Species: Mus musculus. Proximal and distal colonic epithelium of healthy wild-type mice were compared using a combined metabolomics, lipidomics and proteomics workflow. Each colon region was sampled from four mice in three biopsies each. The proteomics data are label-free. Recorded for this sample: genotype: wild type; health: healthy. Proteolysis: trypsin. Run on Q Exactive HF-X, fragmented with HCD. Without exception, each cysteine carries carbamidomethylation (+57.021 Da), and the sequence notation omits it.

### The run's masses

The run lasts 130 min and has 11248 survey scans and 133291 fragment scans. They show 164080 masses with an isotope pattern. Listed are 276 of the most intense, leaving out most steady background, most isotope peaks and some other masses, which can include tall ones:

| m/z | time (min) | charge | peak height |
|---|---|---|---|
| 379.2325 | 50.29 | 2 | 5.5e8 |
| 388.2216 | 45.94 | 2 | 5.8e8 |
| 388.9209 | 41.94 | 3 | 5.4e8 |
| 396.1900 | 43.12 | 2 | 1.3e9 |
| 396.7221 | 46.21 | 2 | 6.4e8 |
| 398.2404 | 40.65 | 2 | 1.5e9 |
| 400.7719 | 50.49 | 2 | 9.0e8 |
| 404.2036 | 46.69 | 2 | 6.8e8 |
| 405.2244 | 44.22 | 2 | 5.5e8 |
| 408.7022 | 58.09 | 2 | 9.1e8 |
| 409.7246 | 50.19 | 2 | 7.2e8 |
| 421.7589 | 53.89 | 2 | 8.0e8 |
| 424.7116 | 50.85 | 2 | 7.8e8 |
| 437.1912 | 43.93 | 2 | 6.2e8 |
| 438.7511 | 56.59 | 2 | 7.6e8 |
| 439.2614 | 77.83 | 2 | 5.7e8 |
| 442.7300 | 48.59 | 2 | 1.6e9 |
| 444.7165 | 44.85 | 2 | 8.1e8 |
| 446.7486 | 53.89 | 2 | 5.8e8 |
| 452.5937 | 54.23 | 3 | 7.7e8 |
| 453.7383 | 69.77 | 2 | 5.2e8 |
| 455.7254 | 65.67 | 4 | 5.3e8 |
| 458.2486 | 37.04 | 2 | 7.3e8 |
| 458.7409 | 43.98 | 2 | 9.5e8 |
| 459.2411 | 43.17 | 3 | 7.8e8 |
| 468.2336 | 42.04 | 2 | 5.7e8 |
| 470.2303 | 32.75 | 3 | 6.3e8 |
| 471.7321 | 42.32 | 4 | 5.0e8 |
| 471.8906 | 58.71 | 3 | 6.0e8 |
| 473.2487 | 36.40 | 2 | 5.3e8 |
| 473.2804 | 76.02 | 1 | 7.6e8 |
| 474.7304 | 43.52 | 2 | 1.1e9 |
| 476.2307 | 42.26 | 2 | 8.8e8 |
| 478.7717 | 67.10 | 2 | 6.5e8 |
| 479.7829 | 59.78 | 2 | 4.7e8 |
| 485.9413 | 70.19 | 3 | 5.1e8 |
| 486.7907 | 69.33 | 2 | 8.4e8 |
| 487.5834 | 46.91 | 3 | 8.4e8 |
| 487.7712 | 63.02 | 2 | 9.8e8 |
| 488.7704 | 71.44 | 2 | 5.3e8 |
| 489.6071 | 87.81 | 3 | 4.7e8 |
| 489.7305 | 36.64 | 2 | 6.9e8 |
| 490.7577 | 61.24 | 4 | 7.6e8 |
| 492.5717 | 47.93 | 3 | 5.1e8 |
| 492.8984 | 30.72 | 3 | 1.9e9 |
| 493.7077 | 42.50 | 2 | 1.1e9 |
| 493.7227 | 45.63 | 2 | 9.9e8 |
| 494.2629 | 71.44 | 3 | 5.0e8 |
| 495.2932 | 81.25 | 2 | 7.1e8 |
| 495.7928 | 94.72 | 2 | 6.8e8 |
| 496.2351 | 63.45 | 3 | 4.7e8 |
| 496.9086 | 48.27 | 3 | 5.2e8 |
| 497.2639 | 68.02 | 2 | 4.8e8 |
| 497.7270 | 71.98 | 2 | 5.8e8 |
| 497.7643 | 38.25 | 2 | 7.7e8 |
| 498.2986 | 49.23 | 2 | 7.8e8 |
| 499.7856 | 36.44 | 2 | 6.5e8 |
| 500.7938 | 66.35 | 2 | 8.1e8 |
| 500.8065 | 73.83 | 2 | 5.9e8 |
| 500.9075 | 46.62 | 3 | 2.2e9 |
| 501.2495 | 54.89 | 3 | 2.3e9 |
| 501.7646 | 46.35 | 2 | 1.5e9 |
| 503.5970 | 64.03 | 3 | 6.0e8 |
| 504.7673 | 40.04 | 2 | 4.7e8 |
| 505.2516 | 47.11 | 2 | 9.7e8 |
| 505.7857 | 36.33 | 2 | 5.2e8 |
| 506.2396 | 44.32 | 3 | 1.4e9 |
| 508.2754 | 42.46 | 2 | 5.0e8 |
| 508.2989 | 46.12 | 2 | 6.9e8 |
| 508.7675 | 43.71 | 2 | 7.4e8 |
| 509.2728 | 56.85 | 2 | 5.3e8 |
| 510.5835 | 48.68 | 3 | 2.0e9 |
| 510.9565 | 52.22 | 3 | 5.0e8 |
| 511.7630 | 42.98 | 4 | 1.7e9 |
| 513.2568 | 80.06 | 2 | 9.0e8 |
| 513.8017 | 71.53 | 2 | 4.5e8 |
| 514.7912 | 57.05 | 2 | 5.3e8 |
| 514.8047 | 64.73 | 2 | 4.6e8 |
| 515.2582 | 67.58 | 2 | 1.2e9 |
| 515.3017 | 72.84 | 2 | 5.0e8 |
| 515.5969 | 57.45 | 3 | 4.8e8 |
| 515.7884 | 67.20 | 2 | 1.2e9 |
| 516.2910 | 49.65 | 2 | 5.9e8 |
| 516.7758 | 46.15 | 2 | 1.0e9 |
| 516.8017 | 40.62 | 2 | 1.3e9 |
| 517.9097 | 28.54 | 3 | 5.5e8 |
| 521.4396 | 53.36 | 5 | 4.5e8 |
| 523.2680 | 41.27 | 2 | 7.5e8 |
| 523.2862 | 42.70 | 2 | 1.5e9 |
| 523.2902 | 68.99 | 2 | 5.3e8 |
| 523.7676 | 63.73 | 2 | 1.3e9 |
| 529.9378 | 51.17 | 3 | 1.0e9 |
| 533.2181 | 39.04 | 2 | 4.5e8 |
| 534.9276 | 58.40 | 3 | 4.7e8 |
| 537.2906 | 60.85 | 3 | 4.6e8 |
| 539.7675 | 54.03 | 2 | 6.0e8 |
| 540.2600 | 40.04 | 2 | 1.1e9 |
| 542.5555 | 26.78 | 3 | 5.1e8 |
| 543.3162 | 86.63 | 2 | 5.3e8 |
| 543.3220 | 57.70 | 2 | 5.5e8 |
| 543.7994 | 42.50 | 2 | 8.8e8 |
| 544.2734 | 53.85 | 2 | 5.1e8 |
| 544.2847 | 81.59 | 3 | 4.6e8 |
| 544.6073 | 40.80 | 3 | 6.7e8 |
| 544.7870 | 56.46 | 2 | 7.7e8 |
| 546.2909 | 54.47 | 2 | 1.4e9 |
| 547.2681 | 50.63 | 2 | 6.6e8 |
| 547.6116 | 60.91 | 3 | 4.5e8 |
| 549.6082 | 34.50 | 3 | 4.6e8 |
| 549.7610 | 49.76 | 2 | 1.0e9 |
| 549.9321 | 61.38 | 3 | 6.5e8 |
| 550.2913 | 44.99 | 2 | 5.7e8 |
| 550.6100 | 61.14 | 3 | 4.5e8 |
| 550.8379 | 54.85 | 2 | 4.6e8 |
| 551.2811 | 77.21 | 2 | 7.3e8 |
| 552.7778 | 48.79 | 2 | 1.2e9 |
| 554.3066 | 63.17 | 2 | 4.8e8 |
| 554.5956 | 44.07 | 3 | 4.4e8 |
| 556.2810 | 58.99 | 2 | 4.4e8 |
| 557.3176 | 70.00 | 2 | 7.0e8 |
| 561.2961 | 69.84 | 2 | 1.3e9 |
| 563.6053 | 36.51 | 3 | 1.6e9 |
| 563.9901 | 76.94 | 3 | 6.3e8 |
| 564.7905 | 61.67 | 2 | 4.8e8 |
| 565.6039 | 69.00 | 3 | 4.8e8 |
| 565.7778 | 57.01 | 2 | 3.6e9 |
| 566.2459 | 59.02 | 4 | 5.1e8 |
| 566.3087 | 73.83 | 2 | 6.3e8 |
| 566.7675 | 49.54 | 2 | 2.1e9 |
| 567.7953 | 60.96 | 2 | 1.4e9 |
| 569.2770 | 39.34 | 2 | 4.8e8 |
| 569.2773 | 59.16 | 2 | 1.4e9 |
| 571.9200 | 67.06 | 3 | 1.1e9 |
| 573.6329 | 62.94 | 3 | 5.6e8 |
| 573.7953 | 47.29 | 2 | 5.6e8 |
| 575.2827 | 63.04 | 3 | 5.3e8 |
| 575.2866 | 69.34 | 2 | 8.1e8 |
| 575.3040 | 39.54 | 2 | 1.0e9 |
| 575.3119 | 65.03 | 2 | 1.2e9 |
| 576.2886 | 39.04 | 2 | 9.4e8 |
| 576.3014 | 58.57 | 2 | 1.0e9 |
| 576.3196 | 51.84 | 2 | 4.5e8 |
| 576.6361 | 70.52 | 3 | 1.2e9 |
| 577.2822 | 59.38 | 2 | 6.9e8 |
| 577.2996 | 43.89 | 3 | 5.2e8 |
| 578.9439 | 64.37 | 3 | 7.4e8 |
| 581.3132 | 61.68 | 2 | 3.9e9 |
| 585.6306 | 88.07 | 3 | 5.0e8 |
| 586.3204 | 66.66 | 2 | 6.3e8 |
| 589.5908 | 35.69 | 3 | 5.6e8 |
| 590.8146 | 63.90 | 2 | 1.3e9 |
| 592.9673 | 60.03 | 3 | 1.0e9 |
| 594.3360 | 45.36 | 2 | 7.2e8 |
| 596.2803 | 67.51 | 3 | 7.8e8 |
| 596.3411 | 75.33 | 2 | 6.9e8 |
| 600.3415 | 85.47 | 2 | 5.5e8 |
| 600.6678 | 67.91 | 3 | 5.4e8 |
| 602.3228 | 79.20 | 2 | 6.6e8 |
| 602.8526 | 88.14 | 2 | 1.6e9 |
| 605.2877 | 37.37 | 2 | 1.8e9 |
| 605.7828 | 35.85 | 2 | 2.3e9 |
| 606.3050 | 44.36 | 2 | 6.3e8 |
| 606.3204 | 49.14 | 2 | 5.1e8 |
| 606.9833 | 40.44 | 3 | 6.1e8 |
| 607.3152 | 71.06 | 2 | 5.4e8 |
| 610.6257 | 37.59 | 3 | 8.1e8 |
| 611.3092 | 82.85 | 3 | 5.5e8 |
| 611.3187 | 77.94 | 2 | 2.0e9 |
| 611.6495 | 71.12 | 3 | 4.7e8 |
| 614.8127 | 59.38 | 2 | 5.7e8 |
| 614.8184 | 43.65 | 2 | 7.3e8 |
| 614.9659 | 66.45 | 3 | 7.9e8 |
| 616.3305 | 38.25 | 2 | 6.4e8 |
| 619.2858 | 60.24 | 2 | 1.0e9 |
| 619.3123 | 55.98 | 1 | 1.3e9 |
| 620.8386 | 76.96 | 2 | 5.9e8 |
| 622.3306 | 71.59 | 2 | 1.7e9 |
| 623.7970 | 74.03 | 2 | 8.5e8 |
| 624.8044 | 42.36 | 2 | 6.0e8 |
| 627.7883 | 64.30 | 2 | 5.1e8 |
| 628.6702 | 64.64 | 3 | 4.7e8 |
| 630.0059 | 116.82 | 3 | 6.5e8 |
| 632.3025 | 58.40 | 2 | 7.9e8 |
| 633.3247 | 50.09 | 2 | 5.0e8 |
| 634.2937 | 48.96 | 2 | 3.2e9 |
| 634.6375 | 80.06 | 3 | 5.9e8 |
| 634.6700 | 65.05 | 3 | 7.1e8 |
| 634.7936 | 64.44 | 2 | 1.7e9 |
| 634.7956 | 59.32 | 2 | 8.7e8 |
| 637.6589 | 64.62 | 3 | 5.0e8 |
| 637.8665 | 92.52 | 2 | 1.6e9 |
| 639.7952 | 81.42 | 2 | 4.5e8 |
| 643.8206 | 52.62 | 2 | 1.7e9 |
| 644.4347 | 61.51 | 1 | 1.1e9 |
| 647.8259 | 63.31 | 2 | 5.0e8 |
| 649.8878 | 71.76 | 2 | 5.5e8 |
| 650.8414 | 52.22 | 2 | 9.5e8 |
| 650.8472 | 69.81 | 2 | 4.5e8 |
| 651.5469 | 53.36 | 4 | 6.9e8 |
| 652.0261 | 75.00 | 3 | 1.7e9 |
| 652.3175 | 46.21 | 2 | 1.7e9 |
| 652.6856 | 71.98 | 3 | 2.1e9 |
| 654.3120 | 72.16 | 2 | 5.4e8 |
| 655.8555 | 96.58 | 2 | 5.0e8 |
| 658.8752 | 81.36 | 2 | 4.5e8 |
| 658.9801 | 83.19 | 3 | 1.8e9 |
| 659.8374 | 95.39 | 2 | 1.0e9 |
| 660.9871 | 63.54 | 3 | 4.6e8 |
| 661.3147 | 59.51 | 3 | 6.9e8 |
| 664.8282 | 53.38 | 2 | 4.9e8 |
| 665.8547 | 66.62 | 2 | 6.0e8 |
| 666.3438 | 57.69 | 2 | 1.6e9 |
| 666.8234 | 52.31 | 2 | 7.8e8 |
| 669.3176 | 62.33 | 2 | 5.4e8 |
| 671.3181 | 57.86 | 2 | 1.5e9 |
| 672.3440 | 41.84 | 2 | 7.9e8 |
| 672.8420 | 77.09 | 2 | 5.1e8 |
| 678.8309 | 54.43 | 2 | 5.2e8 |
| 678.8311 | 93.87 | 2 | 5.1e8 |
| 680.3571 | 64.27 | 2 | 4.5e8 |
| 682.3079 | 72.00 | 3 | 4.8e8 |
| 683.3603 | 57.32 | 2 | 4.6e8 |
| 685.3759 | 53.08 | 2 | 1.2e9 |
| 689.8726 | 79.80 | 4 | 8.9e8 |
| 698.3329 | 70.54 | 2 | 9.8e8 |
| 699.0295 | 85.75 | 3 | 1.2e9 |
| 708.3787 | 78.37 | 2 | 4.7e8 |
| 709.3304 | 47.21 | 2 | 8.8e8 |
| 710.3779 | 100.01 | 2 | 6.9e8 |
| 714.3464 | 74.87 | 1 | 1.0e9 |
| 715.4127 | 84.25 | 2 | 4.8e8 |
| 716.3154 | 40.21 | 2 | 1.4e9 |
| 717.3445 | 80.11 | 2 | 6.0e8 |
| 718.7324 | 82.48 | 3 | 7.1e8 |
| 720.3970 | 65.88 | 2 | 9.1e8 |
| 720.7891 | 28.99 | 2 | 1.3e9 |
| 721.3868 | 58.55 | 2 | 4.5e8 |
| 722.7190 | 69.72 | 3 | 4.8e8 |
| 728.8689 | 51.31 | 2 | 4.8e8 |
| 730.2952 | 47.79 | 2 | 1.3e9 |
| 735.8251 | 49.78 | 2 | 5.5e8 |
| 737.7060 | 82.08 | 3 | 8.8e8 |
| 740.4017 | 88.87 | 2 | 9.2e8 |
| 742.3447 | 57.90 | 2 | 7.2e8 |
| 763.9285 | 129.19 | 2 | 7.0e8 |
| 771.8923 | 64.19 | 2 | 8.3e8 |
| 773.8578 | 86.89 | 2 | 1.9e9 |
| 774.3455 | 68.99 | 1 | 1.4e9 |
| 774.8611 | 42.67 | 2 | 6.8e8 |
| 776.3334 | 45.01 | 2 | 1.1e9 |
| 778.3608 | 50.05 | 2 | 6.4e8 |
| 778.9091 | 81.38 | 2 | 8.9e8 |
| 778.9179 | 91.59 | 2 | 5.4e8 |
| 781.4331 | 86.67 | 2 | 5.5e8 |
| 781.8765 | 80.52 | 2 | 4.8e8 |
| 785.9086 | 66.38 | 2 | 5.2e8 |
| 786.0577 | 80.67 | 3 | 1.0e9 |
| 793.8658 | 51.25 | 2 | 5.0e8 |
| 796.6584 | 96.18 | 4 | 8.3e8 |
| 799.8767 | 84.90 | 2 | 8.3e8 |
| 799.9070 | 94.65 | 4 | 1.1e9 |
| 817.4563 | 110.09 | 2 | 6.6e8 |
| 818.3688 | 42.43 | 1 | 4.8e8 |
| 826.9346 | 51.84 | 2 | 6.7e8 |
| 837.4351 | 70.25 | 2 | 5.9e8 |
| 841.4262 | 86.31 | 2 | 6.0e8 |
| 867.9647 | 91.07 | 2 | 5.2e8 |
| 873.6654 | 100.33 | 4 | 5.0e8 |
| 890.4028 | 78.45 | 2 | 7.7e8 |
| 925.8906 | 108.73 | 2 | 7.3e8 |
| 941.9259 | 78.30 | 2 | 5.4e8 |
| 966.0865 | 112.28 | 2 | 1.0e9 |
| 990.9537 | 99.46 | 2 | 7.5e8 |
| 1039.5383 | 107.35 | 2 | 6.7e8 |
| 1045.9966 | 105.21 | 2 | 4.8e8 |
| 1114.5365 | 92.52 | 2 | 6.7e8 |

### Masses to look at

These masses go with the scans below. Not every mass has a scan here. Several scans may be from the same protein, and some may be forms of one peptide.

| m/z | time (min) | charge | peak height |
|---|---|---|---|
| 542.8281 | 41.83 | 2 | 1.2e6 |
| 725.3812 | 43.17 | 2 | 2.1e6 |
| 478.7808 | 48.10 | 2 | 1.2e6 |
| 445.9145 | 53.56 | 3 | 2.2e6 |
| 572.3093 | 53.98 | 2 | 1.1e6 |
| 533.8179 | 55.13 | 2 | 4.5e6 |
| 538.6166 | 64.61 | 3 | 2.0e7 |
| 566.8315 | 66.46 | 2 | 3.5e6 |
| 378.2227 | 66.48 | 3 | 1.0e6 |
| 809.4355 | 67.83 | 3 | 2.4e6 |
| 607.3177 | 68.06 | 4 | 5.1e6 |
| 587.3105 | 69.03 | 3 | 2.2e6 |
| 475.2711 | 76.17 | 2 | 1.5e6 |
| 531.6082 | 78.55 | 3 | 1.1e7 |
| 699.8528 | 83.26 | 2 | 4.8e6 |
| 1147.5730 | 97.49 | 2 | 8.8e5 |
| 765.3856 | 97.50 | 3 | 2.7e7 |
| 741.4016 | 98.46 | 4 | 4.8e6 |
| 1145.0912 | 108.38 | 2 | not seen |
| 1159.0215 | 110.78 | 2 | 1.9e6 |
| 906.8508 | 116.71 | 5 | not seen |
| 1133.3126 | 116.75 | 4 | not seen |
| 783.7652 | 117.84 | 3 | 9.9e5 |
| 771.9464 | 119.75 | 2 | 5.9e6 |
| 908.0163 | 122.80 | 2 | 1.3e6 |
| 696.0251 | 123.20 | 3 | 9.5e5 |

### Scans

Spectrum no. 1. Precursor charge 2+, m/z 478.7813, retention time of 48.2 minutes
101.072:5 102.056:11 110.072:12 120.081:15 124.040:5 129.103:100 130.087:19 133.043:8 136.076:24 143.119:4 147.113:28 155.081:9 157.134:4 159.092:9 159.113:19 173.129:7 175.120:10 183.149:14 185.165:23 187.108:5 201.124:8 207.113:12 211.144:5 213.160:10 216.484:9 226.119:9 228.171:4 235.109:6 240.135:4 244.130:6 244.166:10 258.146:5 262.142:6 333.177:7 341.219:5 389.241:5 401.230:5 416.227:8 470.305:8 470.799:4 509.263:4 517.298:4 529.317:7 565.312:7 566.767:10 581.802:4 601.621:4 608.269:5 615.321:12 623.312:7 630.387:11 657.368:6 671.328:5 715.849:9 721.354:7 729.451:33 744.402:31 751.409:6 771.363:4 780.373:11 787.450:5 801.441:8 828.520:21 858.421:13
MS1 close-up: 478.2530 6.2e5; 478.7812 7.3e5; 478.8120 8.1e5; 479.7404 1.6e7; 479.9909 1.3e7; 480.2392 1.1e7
Possible sequences:
1. VLSGALSPGR (prob. 0.90)
Source protein: Methylmalonic aciduria type A homolog, mitochondrial (Mmaa, Q8C7H1)
What each peak is:
* 175.120 = y1+
* 185.165 = a2+
* 213.160 = b2+
* 416.227 = y4+
* 529.317 = y5+
* 657.368 = y7+
* 744.402 = y8+
Likely co-fragmented peptide: KVVLQLEK/2 at m/z 478.81, with y1+ 147.113, b2+ 228.171, y3+ 389.241, y4+ 517.298, y5+ 630.387, y6+ 729.451, y7+ 828.520

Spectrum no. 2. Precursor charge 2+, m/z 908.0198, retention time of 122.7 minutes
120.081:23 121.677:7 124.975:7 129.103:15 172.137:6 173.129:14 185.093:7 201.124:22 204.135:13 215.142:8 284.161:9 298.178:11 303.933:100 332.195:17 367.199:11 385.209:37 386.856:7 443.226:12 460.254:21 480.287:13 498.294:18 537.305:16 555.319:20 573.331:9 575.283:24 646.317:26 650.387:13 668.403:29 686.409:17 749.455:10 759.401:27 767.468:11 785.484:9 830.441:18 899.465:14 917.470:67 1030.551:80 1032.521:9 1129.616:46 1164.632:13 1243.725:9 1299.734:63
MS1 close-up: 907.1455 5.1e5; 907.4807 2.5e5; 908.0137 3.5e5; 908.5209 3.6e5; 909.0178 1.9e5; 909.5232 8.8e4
Possible sequences:
1. SLTTLGLVISALADQGAGK (prob. 0.99)
Source protein: Kinesin family member 13B (Kif13b, A0A286YCV9)
What each peak is:
* 129.103 = y1-H2O+
* 173.129 = a2+
* 201.124 = b2+
* 204.135 = y2+
* 215.142 = LT internal
* 284.161 = b3-H2O+
* 332.195 = y4+
* 385.209 = b4-H2O+
* 443.226 = y5-NH3+
* 460.254 = y5+
* 498.294 = b5-H2O+
* 555.319 = b6-H2O+
* 573.331 = b6+
* 575.283 = y6+
* 646.317 = y7+
* 668.403 = b7-H2O+
* 686.409 = b7+
* 759.401 = y8+
* 767.468 = b8-H2O+
* 785.484 = b8+
* 830.441 = y9+
* 899.465 = y10-H2O+
* 917.470 = y10+
* 1030.551 = y11+
* 1129.616 = y12+
* 1299.734 = y14+

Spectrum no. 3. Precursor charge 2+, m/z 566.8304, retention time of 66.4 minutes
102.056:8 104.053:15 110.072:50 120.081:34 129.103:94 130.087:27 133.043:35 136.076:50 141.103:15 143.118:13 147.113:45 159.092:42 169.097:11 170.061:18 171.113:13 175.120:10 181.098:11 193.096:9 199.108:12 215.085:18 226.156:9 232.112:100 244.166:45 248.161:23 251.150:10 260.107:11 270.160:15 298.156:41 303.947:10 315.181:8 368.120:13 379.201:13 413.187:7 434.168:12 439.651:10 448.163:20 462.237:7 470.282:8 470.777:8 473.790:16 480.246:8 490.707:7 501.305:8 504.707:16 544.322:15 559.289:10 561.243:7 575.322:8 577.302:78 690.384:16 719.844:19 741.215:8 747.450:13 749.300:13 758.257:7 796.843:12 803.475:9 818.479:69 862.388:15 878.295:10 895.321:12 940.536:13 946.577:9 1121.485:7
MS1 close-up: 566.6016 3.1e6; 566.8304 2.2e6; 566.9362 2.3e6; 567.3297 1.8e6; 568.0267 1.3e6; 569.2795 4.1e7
Possible sequences:
1. WKAGLYGLPK (prob. 0.99)
Source protein: Fatty acid synthase (Fasn, P19096)
What each peak is:
* 129.103 = y1-H2O+
* 130.087 = y1-NH3+
* 136.076 = imm Y
* 147.113 = y1+
* 159.092 = imm W
* 226.156 = y2-H2O+
* 244.166 = y2+
* 298.156 = b2-NH3+
* 315.181 = b2+
* 473.790 = y9++
* 747.450 = y7+
* 818.479 = y8+
* 946.577 = y9+
Likely co-fragmented peptide: CVDDHMHLIPTMTK/3 at m/z 566.60, with y2+ 248.161, b2+ 260.107, y3+ 379.201, y4+ 480.246, y5+ 577.302, y6+ 690.384, b6+ 758.257, y7+ 803.475, b7+ 895.321, y8+ 940.536, b9+ 1121.485

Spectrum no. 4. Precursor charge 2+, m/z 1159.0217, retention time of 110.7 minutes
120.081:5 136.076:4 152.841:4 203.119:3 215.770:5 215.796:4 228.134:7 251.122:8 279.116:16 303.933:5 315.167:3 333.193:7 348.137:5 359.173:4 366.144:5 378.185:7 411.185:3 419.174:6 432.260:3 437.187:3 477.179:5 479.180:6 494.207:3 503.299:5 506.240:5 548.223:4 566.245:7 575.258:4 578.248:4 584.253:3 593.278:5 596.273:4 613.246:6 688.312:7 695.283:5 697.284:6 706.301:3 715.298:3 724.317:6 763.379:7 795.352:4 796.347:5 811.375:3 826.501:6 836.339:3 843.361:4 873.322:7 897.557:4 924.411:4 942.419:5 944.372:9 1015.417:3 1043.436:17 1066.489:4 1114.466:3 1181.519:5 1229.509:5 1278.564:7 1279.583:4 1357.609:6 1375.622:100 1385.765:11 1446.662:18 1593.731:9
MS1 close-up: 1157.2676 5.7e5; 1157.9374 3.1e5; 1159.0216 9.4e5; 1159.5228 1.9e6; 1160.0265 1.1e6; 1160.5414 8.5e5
Possible sequences:
1. FMVQSMFAPPDTSDMEAVWK (prob. 0.99)
Source protein: Vesicle-associated membrane protein-associated protein B (Vapb, Q9QY76)
What each peak is:
* 120.081 = imm F
* 228.134 = VQ internal
* 251.122 = a2+
* 279.116 = b2+
* 315.167 = VQS internal
* 333.193 = y2+
* 359.173 = MVQ internal
* 378.185 = b3+
* 411.185 = PPDT internal
* 432.260 = y3+
* 437.187 = SMFA internal
* 494.207 = QSMF internal
* 503.299 = y4+
* 506.240 = b4+
* 575.258 = b5-H2O+
* 593.278 = b5+
* 613.246 = PPDTSD internal
* 688.312 = y12++
* 706.301 = b6-H2O+
* 724.317 = b6+
* 763.379 = y6+
* 924.411 = b8-H2O+
* 942.419 = b8+
* 1066.489 = y9+
* 1181.519 = y10+
* 1278.564 = y11+
* 1357.609 = y12-H2O+
* 1375.622 = y12+
* 1446.662 = y13+
* 1593.731 = y14+

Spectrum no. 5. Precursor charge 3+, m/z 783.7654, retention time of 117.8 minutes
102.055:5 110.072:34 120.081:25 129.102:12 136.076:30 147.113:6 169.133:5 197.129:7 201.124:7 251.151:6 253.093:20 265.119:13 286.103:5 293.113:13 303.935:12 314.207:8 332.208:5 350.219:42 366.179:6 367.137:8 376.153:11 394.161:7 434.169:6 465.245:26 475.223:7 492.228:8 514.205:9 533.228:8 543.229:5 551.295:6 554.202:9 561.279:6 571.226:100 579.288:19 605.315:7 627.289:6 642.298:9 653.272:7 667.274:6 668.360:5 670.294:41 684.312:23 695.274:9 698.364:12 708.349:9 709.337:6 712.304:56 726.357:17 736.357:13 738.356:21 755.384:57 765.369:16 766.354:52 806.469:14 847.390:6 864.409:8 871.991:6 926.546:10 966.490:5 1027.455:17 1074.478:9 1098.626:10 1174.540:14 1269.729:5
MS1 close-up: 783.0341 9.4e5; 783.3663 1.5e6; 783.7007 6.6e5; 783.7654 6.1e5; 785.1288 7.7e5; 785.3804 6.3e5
Possible sequences: no confident match
Some peaks fit a peptide that may have been co-isolated: VKDMEDLENVFYQMIDETK/3 at m/z 783.03, with y1+ 147.113, y4+ 492.228, y5+ 605.315, y6+ 736.357, y7+ 864.409, b9+ 1074.478, y9+ 1174.540

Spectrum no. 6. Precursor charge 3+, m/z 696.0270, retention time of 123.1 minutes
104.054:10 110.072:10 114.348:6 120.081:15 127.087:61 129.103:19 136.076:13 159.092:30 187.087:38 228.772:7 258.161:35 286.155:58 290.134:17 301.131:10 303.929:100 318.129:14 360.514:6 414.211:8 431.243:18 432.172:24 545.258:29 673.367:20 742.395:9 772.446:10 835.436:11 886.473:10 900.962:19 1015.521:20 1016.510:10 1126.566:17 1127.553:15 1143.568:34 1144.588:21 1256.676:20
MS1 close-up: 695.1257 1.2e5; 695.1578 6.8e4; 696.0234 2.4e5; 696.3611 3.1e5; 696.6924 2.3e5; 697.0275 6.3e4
Possible sequences:
1. VWMWNLIQENVLEHFK (prob. 0.99)
Source protein: Methylmalonic aciduria type A homolog, mitochondrial (Mmaa, Q8C7H1)
What each peak is:
* 104.054 = imm M
* 110.072 = imm H
* 120.081 = imm F
* 129.103 = y1-H2O+
* 159.092 = imm W
* 258.161 = a2+
* 286.155 = b2+
* 290.134 = WM-CO internal
* 301.131 = WN internal
* 318.129 = WM internal
* 414.211 = y3-NH3+
* 431.243 = y3+
* 432.172 = MWN internal
* 545.258 = MWNL internal
* 673.367 = y5+
* 742.395 = y12++
* 772.446 = y6+
* 835.436 = y13++
* 886.473 = y7+
* 900.962 = y14++
* 1015.521 = y8+
* 1126.566 = y9-NH3+
* 1143.568 = y9+
* 1256.676 = y10+

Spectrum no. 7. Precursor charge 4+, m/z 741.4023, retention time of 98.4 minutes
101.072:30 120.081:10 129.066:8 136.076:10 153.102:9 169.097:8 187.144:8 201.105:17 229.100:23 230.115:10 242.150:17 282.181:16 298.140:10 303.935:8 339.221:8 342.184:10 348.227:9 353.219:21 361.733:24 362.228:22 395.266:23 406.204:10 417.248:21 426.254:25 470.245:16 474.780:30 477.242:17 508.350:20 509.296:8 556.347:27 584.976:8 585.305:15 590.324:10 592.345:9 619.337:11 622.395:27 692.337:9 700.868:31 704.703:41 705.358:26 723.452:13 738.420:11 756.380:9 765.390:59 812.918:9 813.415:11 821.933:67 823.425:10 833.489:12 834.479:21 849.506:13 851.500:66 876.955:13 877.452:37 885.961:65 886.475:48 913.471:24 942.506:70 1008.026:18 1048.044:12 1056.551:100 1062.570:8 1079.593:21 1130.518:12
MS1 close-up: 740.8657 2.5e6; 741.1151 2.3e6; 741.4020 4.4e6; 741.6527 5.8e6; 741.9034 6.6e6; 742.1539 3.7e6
Possible sequences:
1. IPALLNTQPMLQLEYTATDRHPQALK (prob. 0.80)
2. PIALLNTQPMLQLEYTATDRHPQALK (prob. 0.15)
Two adjacent residues could be the other way round.
Source protein: Fatty acid synthase (Fasn, P19096), if the peptide is right
What each peak is (best match):
* 101.072 = imm Q
* 136.076 = imm Y
* 169.097 = PA internal
* 201.105 = PM-CO internal
* 229.100 = PM internal
* 230.115 = TQ internal
* 242.150 = LQ internal
* 282.181 = b3+
* 342.184 = PML internal
* 395.266 = b4+
* 470.245 = QPML internal
* 508.350 = b5+
* 556.347 = y5+
* 619.337 = y11++
* 622.395 = b6+
* 700.868 = y12++
* 704.703 = y18+++
* 756.380 = y13-H2O++
* 765.390 = y13++
* 813.415 = y14-NH3++
* 821.933 = y14++
* 833.489 = b8-H2O+
* 834.479 = b8-NH3+
* 849.506 = y7+
* 851.500 = b8+
* 876.955 = y15-H2O++
* 877.452 = y15-NH3++
* 885.961 = y15++
* 942.506 = y16++
* 1008.026 = y17++
* 1048.044 = y18-NH3++
* 1056.551 = y18++
* 1062.570 = b10-NH3+
* 1079.593 = b10+

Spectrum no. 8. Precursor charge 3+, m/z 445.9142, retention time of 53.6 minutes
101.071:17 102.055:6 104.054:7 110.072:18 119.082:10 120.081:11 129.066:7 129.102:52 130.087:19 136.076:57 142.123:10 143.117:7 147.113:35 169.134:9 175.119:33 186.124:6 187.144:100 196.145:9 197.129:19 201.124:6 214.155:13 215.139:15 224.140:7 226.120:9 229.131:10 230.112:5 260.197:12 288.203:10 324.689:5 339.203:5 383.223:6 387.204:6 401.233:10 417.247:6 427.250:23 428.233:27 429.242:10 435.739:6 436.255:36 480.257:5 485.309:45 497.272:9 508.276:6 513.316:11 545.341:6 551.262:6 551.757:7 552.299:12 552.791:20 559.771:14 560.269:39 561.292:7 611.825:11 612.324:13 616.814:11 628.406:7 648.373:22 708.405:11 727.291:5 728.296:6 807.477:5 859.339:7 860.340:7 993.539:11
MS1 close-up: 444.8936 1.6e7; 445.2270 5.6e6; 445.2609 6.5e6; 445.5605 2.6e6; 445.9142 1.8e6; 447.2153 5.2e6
Possible sequences:
1. LTQGEVYKELR (prob. 0.99)
Source protein: Fatty acid synthase (Fasn, P19096)
What each peak is:
* 101.071 = imm Q
* 102.055 = imm E
* 136.076 = imm Y
* 175.119 = y1+
* 187.144 = a2+
* 197.129 = b2-H2O+
* 215.139 = b2+
* 288.203 = y2+
* 417.247 = y3+
* 497.272 = y8++
* 545.341 = y4+
* 552.299 = y9-H2O++
* 552.791 = y9-NH3++
* 611.825 = y10++
* 612.324 = y10++ isotope
* 708.405 = y5+
* 807.477 = y6+
* 993.539 = y8+

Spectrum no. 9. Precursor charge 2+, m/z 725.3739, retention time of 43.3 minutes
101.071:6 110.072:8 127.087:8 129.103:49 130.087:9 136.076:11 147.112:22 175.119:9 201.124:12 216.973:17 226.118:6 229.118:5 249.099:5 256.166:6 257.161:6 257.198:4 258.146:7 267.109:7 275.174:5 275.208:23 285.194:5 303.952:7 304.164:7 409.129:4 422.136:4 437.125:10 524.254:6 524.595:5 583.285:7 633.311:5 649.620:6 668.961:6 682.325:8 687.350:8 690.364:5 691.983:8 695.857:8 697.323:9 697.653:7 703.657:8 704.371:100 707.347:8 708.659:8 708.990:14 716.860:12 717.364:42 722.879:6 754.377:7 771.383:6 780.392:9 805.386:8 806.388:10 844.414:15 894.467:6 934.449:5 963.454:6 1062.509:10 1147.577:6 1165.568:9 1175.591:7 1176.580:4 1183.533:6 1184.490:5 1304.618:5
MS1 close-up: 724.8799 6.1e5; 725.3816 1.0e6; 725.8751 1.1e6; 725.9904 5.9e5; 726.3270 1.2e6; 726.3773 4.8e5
Possible sequences:
1. RQEYLDQ(+0.98)QLQK (prob. 0.50)
2. RQEYLDQQ(+0.98)LQK (prob. 0.45)
Too few site-determining ions to place the modification firmly.
Source protein: Kinesin family member 13B (Kif13b, A0A286YCV9)
What each peak is (best match):
* 101.071 = imm Q
* 129.103 = y1-H2O+
* 130.087 = y1-NH3+
* 136.076 = imm Y
* 147.112 = y1+
* 257.161 = y2-H2O+
* 258.146 = y2-NH3+
* 275.174 = y2+
* 583.285 = y9++
* 690.364 = b5+
* 716.860 = p-NH3++
* 805.386 = b6+
* 1147.577 = y9-H2O+
* 1165.568 = y9+
* 1175.591 = b9+

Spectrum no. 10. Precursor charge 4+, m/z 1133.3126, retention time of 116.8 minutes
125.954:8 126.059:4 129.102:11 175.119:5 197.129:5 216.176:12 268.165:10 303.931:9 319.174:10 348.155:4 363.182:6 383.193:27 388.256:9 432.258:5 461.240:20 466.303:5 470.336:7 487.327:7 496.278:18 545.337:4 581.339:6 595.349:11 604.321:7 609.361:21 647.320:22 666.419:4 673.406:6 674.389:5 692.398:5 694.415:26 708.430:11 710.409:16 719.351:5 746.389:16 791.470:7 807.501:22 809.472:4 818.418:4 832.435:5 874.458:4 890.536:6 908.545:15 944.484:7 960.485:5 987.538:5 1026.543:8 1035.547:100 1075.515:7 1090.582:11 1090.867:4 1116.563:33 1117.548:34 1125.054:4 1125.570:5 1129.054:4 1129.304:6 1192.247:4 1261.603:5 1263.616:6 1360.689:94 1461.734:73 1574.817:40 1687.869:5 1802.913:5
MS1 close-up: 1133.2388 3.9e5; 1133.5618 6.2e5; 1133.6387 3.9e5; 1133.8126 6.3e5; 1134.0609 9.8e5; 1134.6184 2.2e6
Possible sequences:
1. KIEDLGAAMEEALILDNKYTEHSTVGLAQQWDQLDQLGMR (prob. 0.60)
Source protein: Spectrin alpha chain, non-erythrocytic 1 (Sptan1, P16546), if the peptide is right
What each peak is:
* 175.119 = y1+
* 363.182 = y3+
* 581.339 = b5-H2O+
* 604.321 = y5+
* 719.351 = y6+
* 832.435 = y7+
* 960.485 = y8+
* 1075.515 = y9+
* 1129.054 = p-NH3++++
* 1129.304 = p-NH3++++ isotope
* 1261.603 = y10+

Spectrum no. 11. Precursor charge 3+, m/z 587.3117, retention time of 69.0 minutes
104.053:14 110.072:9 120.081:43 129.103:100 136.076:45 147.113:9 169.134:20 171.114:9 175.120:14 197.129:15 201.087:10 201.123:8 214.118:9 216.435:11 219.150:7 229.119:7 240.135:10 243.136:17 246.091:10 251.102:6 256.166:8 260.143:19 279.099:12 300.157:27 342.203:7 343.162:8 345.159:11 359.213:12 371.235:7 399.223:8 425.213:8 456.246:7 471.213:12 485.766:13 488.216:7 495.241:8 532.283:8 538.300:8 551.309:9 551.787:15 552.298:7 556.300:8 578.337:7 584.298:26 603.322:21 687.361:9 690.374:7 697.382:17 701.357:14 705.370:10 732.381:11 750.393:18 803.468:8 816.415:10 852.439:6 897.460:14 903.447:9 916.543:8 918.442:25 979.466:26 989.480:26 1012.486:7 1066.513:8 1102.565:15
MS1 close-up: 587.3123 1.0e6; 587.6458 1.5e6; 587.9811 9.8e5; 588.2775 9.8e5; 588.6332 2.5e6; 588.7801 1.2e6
Possible sequences:
1. MKVAEVLAGEGHLYSR (prob. 0.98)
Source protein: Fatty acid synthase (Fasn, P19096)
What each peak is:
* 104.053 = imm M
* 110.072 = imm H
* 136.076 = imm Y
* 175.120 = y1+
* 260.143 = b2+
* 300.157 = VAE internal
* 342.203 = EVL internal
* 359.213 = b3+
* 399.223 = VAEV internal
* 425.213 = y3+
* 495.241 = y9++
* 538.300 = y4+
* 551.787 = y10++
* 701.357 = y13++
* 732.381 = y6+
* 918.442 = y8+
* 989.480 = y9+
* 1102.565 = y10+

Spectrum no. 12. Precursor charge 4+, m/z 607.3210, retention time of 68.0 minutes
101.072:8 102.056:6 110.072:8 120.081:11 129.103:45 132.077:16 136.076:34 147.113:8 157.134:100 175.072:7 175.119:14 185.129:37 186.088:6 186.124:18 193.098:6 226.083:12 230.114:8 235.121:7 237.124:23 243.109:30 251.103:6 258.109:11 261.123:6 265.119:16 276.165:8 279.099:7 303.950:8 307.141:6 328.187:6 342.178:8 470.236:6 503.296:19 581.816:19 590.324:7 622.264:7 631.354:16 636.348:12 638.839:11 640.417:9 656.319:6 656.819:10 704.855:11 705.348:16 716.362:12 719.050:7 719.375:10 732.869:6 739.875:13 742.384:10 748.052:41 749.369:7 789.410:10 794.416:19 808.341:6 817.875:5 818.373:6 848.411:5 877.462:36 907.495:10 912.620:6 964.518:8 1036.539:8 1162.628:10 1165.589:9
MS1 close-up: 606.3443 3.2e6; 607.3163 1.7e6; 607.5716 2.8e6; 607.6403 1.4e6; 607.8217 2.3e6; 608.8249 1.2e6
Possible sequences:
1. ALSSEGKPYVTKEELYQNLTR (prob. 0.99)
Source protein: Spectrin alpha chain, non-erythrocytic 1 (Sptan1, P16546)
What each peak is:
* 101.072 = imm Q
* 102.056 = imm E
* 136.076 = imm Y
* 157.134 = a2+
* 175.072 = SS internal
* 175.119 = y1+
* 185.129 = b2+
* 186.124 = y3-H2O++
* 243.109 = QN internal
* 261.123 = PY internal
* 276.165 = y2+
* 503.296 = y4+
* 631.354 = y5+
* 748.052 = y19+++
* 794.416 = y6+
* 877.462 = y14++
* 907.495 = y7+
* 1036.539 = y8+
* 1165.589 = y9+

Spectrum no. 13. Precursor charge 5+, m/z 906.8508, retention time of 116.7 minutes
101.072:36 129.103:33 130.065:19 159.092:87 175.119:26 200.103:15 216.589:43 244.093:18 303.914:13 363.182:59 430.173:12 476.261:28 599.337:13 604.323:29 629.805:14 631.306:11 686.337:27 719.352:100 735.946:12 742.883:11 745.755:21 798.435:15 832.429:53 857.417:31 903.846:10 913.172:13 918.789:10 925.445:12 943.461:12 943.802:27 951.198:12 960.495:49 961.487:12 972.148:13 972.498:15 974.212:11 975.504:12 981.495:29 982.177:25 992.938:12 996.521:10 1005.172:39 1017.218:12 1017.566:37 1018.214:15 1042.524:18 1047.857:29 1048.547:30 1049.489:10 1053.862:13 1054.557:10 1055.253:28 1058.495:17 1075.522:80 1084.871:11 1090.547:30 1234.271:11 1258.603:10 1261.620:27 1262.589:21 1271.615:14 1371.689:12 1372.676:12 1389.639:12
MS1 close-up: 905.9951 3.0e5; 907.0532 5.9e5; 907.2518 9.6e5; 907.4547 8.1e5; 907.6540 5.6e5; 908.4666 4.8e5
Possible sequences:
1. KIEDLGAAMEEALILDNKYTEHSTVGLAQQWDQLDQLGMR (prob. 0.90)
Source protein: Spectrin alpha chain, non-erythrocytic 1 (Sptan1, P16546)
What each peak is:
* 101.072 = imm Q
* 159.092 = imm W
* 175.119 = y1+
* 200.103 = AQ internal
* 244.093 = DQ internal
* 363.182 = y3+
* 430.173 = QWD internal
* 476.261 = y4+
* 599.337 = b5+
* 604.323 = y5+
* 629.805 = b12++
* 631.306 = y10++
* 686.337 = b13++
* 719.352 = y6+
* 742.883 = b14++
* 798.435 = b8+
* 832.429 = y7+
* 943.461 = y8-NH3+
* 943.802 = b26+++
* 960.495 = y8+
* 981.495 = b27+++
* 1005.172 = b28+++
* 1047.857 = b29+++
* 1053.862 = y27+++
* 1058.495 = y9-NH3+
* 1075.522 = y9+
* 1090.547 = b30+++
* 1258.603 = b12+
* 1261.620 = y10+
* 1371.689 = b13+
* 1389.639 = y11+

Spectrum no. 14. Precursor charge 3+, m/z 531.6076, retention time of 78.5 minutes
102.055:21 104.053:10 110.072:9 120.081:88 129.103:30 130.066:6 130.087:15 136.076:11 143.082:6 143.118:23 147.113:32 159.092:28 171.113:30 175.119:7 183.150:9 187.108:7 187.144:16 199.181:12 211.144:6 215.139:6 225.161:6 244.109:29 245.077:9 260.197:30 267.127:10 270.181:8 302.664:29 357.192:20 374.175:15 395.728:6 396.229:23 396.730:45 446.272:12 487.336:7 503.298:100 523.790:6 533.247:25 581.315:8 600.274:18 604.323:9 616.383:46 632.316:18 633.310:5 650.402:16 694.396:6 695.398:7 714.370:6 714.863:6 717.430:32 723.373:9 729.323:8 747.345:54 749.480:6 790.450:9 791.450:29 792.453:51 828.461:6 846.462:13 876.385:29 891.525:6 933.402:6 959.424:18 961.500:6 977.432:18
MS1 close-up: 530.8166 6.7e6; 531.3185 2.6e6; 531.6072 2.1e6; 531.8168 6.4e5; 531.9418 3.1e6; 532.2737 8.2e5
Possible sequences:
1. FNRDVDETIGWIK (prob. 0.99)
Source protein: Spectrin alpha chain, non-erythrocytic 1 (Sptan1, P16546)
What each peak is:
* 102.055 = imm E
* 120.081 = imm F
* 129.103 = y1-H2O+
* 130.087 = y1-NH3+
* 143.118 = IG-CO internal
* 147.113 = y1+
* 159.092 = imm W
* 171.113 = IG internal
* 187.144 = TI-CO internal
* 215.139 = TI internal
* 244.109 = b2-H2O+
* 245.077 = DE internal
* 260.197 = y2+
* 267.127 = b4++
* 357.192 = IGW internal
* 374.175 = b6++
* 446.272 = y3+
* 503.298 = y4+
* 533.247 = b4+
* 604.323 = a5+
* 616.383 = y5+
* 632.316 = b5+
* 714.370 = y12-H2O++
* 717.430 = y6+
* 723.373 = y12++
* 747.345 = b6+
* 828.461 = y7-H2O+
* 876.385 = b7+
* 959.424 = b8-H2O+
* 961.500 = y8+
* 977.432 = b8+

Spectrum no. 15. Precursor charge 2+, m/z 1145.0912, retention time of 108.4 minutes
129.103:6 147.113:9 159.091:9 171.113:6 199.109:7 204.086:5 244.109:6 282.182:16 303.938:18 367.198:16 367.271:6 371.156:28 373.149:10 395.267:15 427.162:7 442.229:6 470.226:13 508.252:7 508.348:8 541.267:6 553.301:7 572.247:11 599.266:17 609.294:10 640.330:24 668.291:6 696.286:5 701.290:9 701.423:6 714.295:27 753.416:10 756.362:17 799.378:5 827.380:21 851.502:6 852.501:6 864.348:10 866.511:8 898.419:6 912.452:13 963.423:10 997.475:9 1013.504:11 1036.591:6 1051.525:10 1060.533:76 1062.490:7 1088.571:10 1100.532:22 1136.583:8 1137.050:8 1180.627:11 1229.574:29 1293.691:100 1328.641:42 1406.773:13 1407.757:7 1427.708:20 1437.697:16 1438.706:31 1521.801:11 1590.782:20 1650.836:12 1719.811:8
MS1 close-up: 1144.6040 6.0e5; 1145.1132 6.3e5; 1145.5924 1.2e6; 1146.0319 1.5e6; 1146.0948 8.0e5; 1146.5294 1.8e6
Possible sequences:
1. IPALLN(+0.98)TQPMLQLEYTATDR (prob. 0.20)
2. IPALLNTQPMLQ(+0.98)LEYTATDR (prob. 0.10)
Too few site-determining ions to place the modification firmly.
Source protein: Fatty acid synthase (Fasn, P19096), if the peptide is right
What each peak is (best match):
* 282.182 = b3+
* 367.271 = a4+
* 395.267 = b4+
* 508.348 = b5+
* 1088.571 = y19++
* 1136.583 = p-NH3++
* 1437.697 = y12+

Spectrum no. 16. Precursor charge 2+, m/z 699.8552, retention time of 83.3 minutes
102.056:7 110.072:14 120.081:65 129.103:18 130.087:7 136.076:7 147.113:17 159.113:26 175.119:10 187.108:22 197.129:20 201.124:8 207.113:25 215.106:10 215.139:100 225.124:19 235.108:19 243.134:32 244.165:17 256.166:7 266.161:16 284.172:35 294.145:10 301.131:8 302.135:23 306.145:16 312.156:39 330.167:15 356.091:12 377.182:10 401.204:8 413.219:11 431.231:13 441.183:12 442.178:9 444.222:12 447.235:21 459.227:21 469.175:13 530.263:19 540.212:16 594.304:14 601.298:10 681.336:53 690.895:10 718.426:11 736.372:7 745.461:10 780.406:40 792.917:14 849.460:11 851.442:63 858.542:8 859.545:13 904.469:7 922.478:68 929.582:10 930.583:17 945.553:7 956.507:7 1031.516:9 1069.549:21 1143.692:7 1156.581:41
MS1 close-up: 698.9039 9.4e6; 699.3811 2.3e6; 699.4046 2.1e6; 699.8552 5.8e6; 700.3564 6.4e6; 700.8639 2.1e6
Possible sequences:
1. ELSFAAVSFYHK (prob. 0.99)
Source protein: Fatty acid synthase (Fasn, P19096)
What each peak is:
* 102.056 = a1+
* 110.072 = imm H
* 120.081 = imm F
* 129.103 = y1-H2O+
* 130.087 = y1-NH3+
* 136.076 = imm Y
* 147.113 = y1+
* 159.113 = VS-CO internal
* 187.108 = VS internal
* 201.124 = LS internal
* 207.113 = SF-CO internal
* 215.139 = a2+
* 225.124 = b2-H2O+
* 235.108 = SF internal
* 243.134 = b2+
* 266.161 = y2-H2O+
* 284.172 = y2+
* 301.131 = YH internal
* 306.145 = SFA internal
* 312.156 = b3-H2O+
* 330.167 = b3+
* 377.182 = SFAA internal
* 447.235 = y3+
* 459.227 = b4-H2O+
* 530.263 = b5-H2O+
* 594.304 = y4+
* 601.298 = b6-H2O+
* 681.336 = y5+
* 780.406 = y6+
* 851.442 = y7+
* 904.469 = y8-H2O+
* 922.478 = y8+
* 1069.549 = y9+
* 1156.581 = y10+

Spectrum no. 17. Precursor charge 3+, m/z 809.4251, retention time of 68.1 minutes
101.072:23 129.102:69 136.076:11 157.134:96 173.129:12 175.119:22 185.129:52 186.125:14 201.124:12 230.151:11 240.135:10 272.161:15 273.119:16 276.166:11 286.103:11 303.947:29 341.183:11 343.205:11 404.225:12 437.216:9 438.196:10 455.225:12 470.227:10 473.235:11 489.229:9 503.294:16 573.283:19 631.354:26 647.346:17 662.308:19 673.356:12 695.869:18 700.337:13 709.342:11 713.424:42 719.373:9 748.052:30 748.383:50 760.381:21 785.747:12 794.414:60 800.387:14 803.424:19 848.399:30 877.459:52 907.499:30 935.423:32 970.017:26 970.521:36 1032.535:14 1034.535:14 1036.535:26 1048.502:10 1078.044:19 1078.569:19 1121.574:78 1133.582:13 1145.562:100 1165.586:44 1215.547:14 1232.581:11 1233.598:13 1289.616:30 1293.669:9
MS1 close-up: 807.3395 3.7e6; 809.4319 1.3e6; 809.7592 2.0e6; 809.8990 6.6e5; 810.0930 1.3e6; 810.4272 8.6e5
The same neutral mass as scan 12, in a different charge state and at about the same time. Recurring here: scan 12's y4+, y5+, y6+, y7+, y8+, y9+, y14++ and y19+++.
Possible sequences:
1. ALSSEGKPYVTKEELYQNLTR (prob. 0.99)
Source protein: Spectrin alpha chain, non-erythrocytic 1 (Sptan1, P16546)
What each peak is:
* 101.072 = imm Q
* 136.076 = imm Y
* 157.134 = a2+
* 173.129 = LS-CO internal
* 175.119 = y1+
* 185.129 = b2+
* 186.125 = y3-H2O++
* 201.124 = LS internal
* 230.151 = TK internal
* 272.161 = b3+
* 276.166 = y2+
* 341.183 = b4-H2O+
* 470.227 = b5-H2O+
* 503.294 = y4+
* 631.354 = y5+
* 647.346 = y10++
* 673.356 = b7+
* 695.869 = b13++
* 748.052 = y19+++
* 748.383 = y19+++ isotope
* 760.381 = b14++
* 785.747 = y20+++
* 794.414 = y6+
* 803.424 = p-H2O+++
* 877.459 = y14++
* 907.499 = y7+
* 970.017 = y16++
* 970.521 = y16++ isotope
* 1032.535 = b10+
* 1034.535 = y17++
* 1036.535 = y8+
* 1078.044 = y18++
* 1121.574 = y19++
* 1133.582 = b11+
* 1165.586 = y9+
* 1293.669 = y10+

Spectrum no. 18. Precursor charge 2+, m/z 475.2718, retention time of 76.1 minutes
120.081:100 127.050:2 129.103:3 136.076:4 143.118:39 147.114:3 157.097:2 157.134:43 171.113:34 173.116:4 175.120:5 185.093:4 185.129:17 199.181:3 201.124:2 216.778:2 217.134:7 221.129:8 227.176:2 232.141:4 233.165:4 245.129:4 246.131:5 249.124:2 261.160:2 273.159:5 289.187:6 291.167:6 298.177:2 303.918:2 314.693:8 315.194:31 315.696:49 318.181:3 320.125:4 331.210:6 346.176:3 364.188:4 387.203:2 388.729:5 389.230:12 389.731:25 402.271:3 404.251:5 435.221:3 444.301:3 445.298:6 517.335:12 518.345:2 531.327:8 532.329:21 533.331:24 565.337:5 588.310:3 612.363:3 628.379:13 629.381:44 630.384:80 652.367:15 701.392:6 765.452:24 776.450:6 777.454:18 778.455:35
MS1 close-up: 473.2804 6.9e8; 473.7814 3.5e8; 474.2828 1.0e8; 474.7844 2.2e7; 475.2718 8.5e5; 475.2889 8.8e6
Possible sequences:
1. GDFIIIGSK (prob. 0.99)
Source protein: Acylglycerol kinase, mitochondrial (Agk, Q9ESW4)
What each peak is:
* 120.081 = imm F
* 129.103 = y1-H2O+
* 147.114 = y1+
* 273.159 = y3-H2O+
* 291.167 = y3+
* 320.125 = b3+
* 404.251 = y4+
* 517.335 = y5+

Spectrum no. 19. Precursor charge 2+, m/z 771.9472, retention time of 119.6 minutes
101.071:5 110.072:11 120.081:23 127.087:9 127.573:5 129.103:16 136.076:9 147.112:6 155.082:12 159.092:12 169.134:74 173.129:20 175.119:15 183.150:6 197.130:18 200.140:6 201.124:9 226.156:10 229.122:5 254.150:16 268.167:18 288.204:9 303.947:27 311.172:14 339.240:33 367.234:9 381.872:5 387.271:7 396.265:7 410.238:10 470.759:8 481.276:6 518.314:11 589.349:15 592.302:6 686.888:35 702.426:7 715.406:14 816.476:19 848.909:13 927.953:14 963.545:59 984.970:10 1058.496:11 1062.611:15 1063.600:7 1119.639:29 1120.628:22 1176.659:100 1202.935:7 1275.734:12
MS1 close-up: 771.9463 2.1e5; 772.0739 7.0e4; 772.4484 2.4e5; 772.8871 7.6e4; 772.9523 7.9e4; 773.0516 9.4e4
Possible sequences:
1. LGPVGGVFNLAMVLR (prob. 0.99)
Source protein: Fatty acid synthase (Fasn, P19096)
What each peak is:
* 120.081 = imm F
* 127.087 = GP-CO internal
* 155.082 = GP internal
* 169.134 = PV-CO internal
* 175.119 = y1+
* 197.130 = PV internal
* 254.150 = GPV internal
* 268.167 = b3+
* 288.204 = y2+
* 311.172 = GPVG internal
* 339.240 = a4+
* 367.234 = b4+
* 387.271 = y3+
* 410.238 = PVGGV internal
* 481.276 = b6+
* 518.314 = y4+
* 589.349 = y5+
* 686.888 = y13++
* 702.426 = y6+
* 715.406 = y14++
* 816.476 = y7+
* 963.545 = y8+
* 1062.611 = y9+
* 1119.639 = y10+
* 1176.659 = y11+
* 1275.734 = y12+

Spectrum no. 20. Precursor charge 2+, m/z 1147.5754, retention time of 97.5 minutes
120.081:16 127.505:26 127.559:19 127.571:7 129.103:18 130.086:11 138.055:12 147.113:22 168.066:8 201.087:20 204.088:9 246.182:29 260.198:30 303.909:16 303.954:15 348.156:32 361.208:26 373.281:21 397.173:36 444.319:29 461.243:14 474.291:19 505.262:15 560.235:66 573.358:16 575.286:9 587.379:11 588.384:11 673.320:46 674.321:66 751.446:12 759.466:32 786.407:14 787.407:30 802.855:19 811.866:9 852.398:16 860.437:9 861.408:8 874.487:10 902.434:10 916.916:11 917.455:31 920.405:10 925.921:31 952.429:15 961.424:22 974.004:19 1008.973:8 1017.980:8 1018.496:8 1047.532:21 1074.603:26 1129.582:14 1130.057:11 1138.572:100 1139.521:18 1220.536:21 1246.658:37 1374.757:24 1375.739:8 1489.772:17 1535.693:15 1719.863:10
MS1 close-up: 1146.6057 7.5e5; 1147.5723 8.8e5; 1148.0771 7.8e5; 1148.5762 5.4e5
Possible sequences:
1. EAFLNTEDKGDSLDSVEALIK (prob. 0.98)
Source protein: Spectrin alpha chain, non-erythrocytic 1 (Sptan1, P16546)
What each peak is:
* 120.081 = imm F
* 129.103 = y1-H2O+
* 130.086 = y1-NH3+
* 147.113 = y1+
* 201.087 = b2+
* 260.198 = y2+
* 348.156 = b3+
* 373.281 = y3+
* 444.319 = y4+
* 461.243 = b4+
* 573.358 = y5+
* 575.286 = b5+
* 759.466 = y7+
* 802.855 = b15-H2O++
* 811.866 = b15++
* 852.398 = b16-H2O++
* 860.437 = y16++
* 861.408 = b16++
* 874.487 = y8+
* 916.916 = b17-H2O++
* 917.455 = y17++
* 920.405 = b8+
* 925.921 = b17++
* 952.429 = b18-H2O++
* 961.424 = b18++
* 974.004 = y18++
* 1008.973 = b19-H2O++
* 1017.980 = b19++
* 1047.532 = y19++
* 1074.603 = y10+
* 1138.572 = p-H2O++
* 1220.536 = b11+
* 1246.658 = y12+
* 1374.757 = y13+
* 1489.772 = y14+
* 1535.693 = b14+
* 1719.863 = y16+

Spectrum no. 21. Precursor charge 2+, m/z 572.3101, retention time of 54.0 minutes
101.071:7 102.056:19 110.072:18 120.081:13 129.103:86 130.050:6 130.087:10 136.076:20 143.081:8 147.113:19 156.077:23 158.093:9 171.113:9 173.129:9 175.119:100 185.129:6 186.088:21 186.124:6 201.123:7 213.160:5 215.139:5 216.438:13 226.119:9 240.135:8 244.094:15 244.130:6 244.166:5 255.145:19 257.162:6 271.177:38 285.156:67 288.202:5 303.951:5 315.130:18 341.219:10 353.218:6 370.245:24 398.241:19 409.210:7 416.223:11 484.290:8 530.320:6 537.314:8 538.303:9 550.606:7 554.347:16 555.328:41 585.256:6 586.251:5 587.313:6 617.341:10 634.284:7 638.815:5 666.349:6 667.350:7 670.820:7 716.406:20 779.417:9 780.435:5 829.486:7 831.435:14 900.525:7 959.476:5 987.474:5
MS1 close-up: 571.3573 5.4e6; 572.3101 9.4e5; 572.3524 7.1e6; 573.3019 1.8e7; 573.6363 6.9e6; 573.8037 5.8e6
Possible sequences:
1. DQAIVSAVANR (prob. 0.99)
Source protein: DNA-directed RNA polymerase III subunit RPC3 (Polr3c, Q9D483)
What each peak is:
* 101.071 = imm Q
* 158.093 = y1-NH3+
* 175.119 = y1+
* 244.094 = b2+
* 285.156 = VAN internal
* 315.130 = b3+
* 617.341 = y6+
* 667.350 = b7-H2O+
* 716.406 = y7+
* 829.486 = y8+
* 900.525 = y9+

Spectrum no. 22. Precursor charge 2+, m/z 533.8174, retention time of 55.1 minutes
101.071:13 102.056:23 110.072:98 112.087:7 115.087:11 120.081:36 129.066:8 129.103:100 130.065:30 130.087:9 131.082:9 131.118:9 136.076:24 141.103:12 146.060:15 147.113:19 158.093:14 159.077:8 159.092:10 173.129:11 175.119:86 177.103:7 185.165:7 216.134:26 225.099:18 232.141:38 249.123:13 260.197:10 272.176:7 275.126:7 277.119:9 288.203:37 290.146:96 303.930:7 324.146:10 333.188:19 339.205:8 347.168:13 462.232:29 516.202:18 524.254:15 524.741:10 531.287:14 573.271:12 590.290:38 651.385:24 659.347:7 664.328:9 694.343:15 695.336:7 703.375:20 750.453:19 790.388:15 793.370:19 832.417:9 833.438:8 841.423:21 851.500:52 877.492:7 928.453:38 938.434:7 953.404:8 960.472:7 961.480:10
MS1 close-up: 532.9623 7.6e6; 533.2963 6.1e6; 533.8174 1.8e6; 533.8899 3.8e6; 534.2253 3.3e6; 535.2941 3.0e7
Possible sequences:
1. SKTVYSILR (prob. 0.99)
Source protein: Eukaryotic translation initiation factor 2 subunit 1 (Eif2s1, Q6ZWX6)
What each peak is:
* 112.087 = imm R-NH3
* 136.076 = imm Y
* 158.093 = y1-NH3+
* 175.119 = y1+
* 216.134 = b2+
* 288.203 = y2+
* 651.385 = y5+
* 750.453 = y6+
* 851.500 = y7+
Likely co-fragmented peptide: QKVAPLGAELQESAR/3 at m/z 532.96, with y3+ 333.188, y4+ 462.232, y5+ 590.290, y6+ 703.375, y7+ 832.417, y9+ 960.472

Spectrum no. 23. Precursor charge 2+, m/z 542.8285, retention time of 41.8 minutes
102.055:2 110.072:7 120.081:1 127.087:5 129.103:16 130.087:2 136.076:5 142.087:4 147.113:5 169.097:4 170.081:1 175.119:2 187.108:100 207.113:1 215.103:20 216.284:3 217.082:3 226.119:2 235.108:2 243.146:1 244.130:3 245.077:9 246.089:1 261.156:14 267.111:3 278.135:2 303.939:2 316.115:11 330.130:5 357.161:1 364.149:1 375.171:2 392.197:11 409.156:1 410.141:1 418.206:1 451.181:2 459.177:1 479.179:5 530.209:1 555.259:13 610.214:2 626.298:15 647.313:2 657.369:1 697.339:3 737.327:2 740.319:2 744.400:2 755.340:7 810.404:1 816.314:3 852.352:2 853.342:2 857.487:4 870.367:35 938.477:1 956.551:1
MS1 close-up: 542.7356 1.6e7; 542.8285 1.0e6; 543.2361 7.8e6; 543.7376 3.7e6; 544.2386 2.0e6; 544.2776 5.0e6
Relative to scan 1, the neutral mass is about 128.09 Da heavier. Shared peaks include scan 1's y1+, y7+ and y8+.
Possible sequences:
1. KVLSGALSPGR (prob. 0.90)
Source protein: Methylmalonic aciduria type A homolog, mitochondrial (Mmaa, Q8C7H1)
What each peak is:
* 175.119 = y1+
* 657.369 = y7+
* 744.400 = y8+
* 857.487 = y9+
* 956.551 = y10+
Likely co-fragmented peptide: DVDEAYMNK/2 at m/z 542.73, with y1+ 147.113, b2+ 215.103, y2+ 261.156, b3+ 330.130, y3+ 392.197, b5+ 530.209, y4+ 555.259, y5+ 626.298, y6+ 755.340, y7+ 870.367

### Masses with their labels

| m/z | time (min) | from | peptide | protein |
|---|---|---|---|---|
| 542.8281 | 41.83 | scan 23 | KVLSGALSPGR | Mmaa |
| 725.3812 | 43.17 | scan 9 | RQEYLDQ(+0.98)QLQK (site uncertain) | Kif13b |
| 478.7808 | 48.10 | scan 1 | VLSGALSPGR | Mmaa |
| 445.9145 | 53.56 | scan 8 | LTQGEVYKELR | Fasn |
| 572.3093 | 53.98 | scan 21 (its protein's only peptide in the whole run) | DQAIVSAVANR | Polr3c (rests on one peptide) |
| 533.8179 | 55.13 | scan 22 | SKTVYSILR | Eif2s1 |
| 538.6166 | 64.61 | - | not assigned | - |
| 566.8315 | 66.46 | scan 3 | WKAGLYGLPK | Fasn |
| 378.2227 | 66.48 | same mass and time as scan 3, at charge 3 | WKAGLYGLPK | Fasn |
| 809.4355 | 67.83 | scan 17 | ALSSEGKPYVTKEELYQNLTR | Sptan1 |
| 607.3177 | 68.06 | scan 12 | ALSSEGKPYVTKEELYQNLTR | Sptan1 |
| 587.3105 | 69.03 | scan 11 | MKVAEVLAGEGHLYSR | Fasn |
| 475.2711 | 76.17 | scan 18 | GDFIIIGSK | Agk |
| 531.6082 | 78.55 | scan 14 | FNRDVDETIGWIK | Sptan1 |
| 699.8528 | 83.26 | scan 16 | ELSFAAVSFYHK | Fasn |
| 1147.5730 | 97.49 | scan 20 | EAFLNTEDKGDSLDSVEALIK | Sptan1 |
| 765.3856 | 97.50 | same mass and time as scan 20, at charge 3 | EAFLNTEDKGDSLDSVEALIK | Sptan1 |
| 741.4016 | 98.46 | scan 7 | IPALLNTQPMLQLEYTATDRHPQALK (uncertain) | Fasn, if the peptide is right |
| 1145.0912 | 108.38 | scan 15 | IPALLN(+0.98)TQPMLQLEYTATDR (only a guess) | Fasn, if the peptide is right |
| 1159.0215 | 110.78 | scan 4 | FMVQSMFAPPDTSDMEAVWK | Vapb |
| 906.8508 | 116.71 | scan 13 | KIEDLGAAMEEALILDNKYTEHSTVGLAQQWDQLDQLGMR | Sptan1 |
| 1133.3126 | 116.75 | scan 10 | KIEDLGAAMEEALILDNKYTEHSTVGLAQQWDQLDQLGMR (uncertain) | Sptan1, if the peptide is right |
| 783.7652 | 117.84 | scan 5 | not assigned | - |
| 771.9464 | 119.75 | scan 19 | LGPVGGVFNLAMVLR | Fasn |
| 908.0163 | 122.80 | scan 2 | SLTTLGLVISALADQGAGK | Kif13b |
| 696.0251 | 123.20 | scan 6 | VWMWNLIQENVLEHFK | Mmaa |

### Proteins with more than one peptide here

- Scans 1, 6 and 23: 3 peptides of Methylmalonic aciduria type A homolog, mitochondrial (Mmaa, Q8C7H1). These scans cover residues 362-377 and 392-402 of its 415 residues.
- Scans 2 and 9: 2 peptides of Kinesin family member 13B (Kif13b, A0A286YCV9). These scans cover residues 279-297 and 1102-1112 of its 1847 residues.
- Scans 3, 8, 11, 16 and 19: 5 peptides of Fatty acid synthase (Fasn, P19096). These scans cover residues 40-49, 986-996, 1235-1250, 1955-1969 and 2408-2419 of its 2504 residues. Scans 7 and 15 may belong here too.
- Scans 12, 13, 14, 17 and 20: 4 peptides of Spectrin alpha chain, non-erythrocytic 1 (Sptan1, P16546). These scans cover residues 260-272, 1465-1485, 2264-2303 and 2415-2435 of its 2472 residues. Scan 10 may belong here too.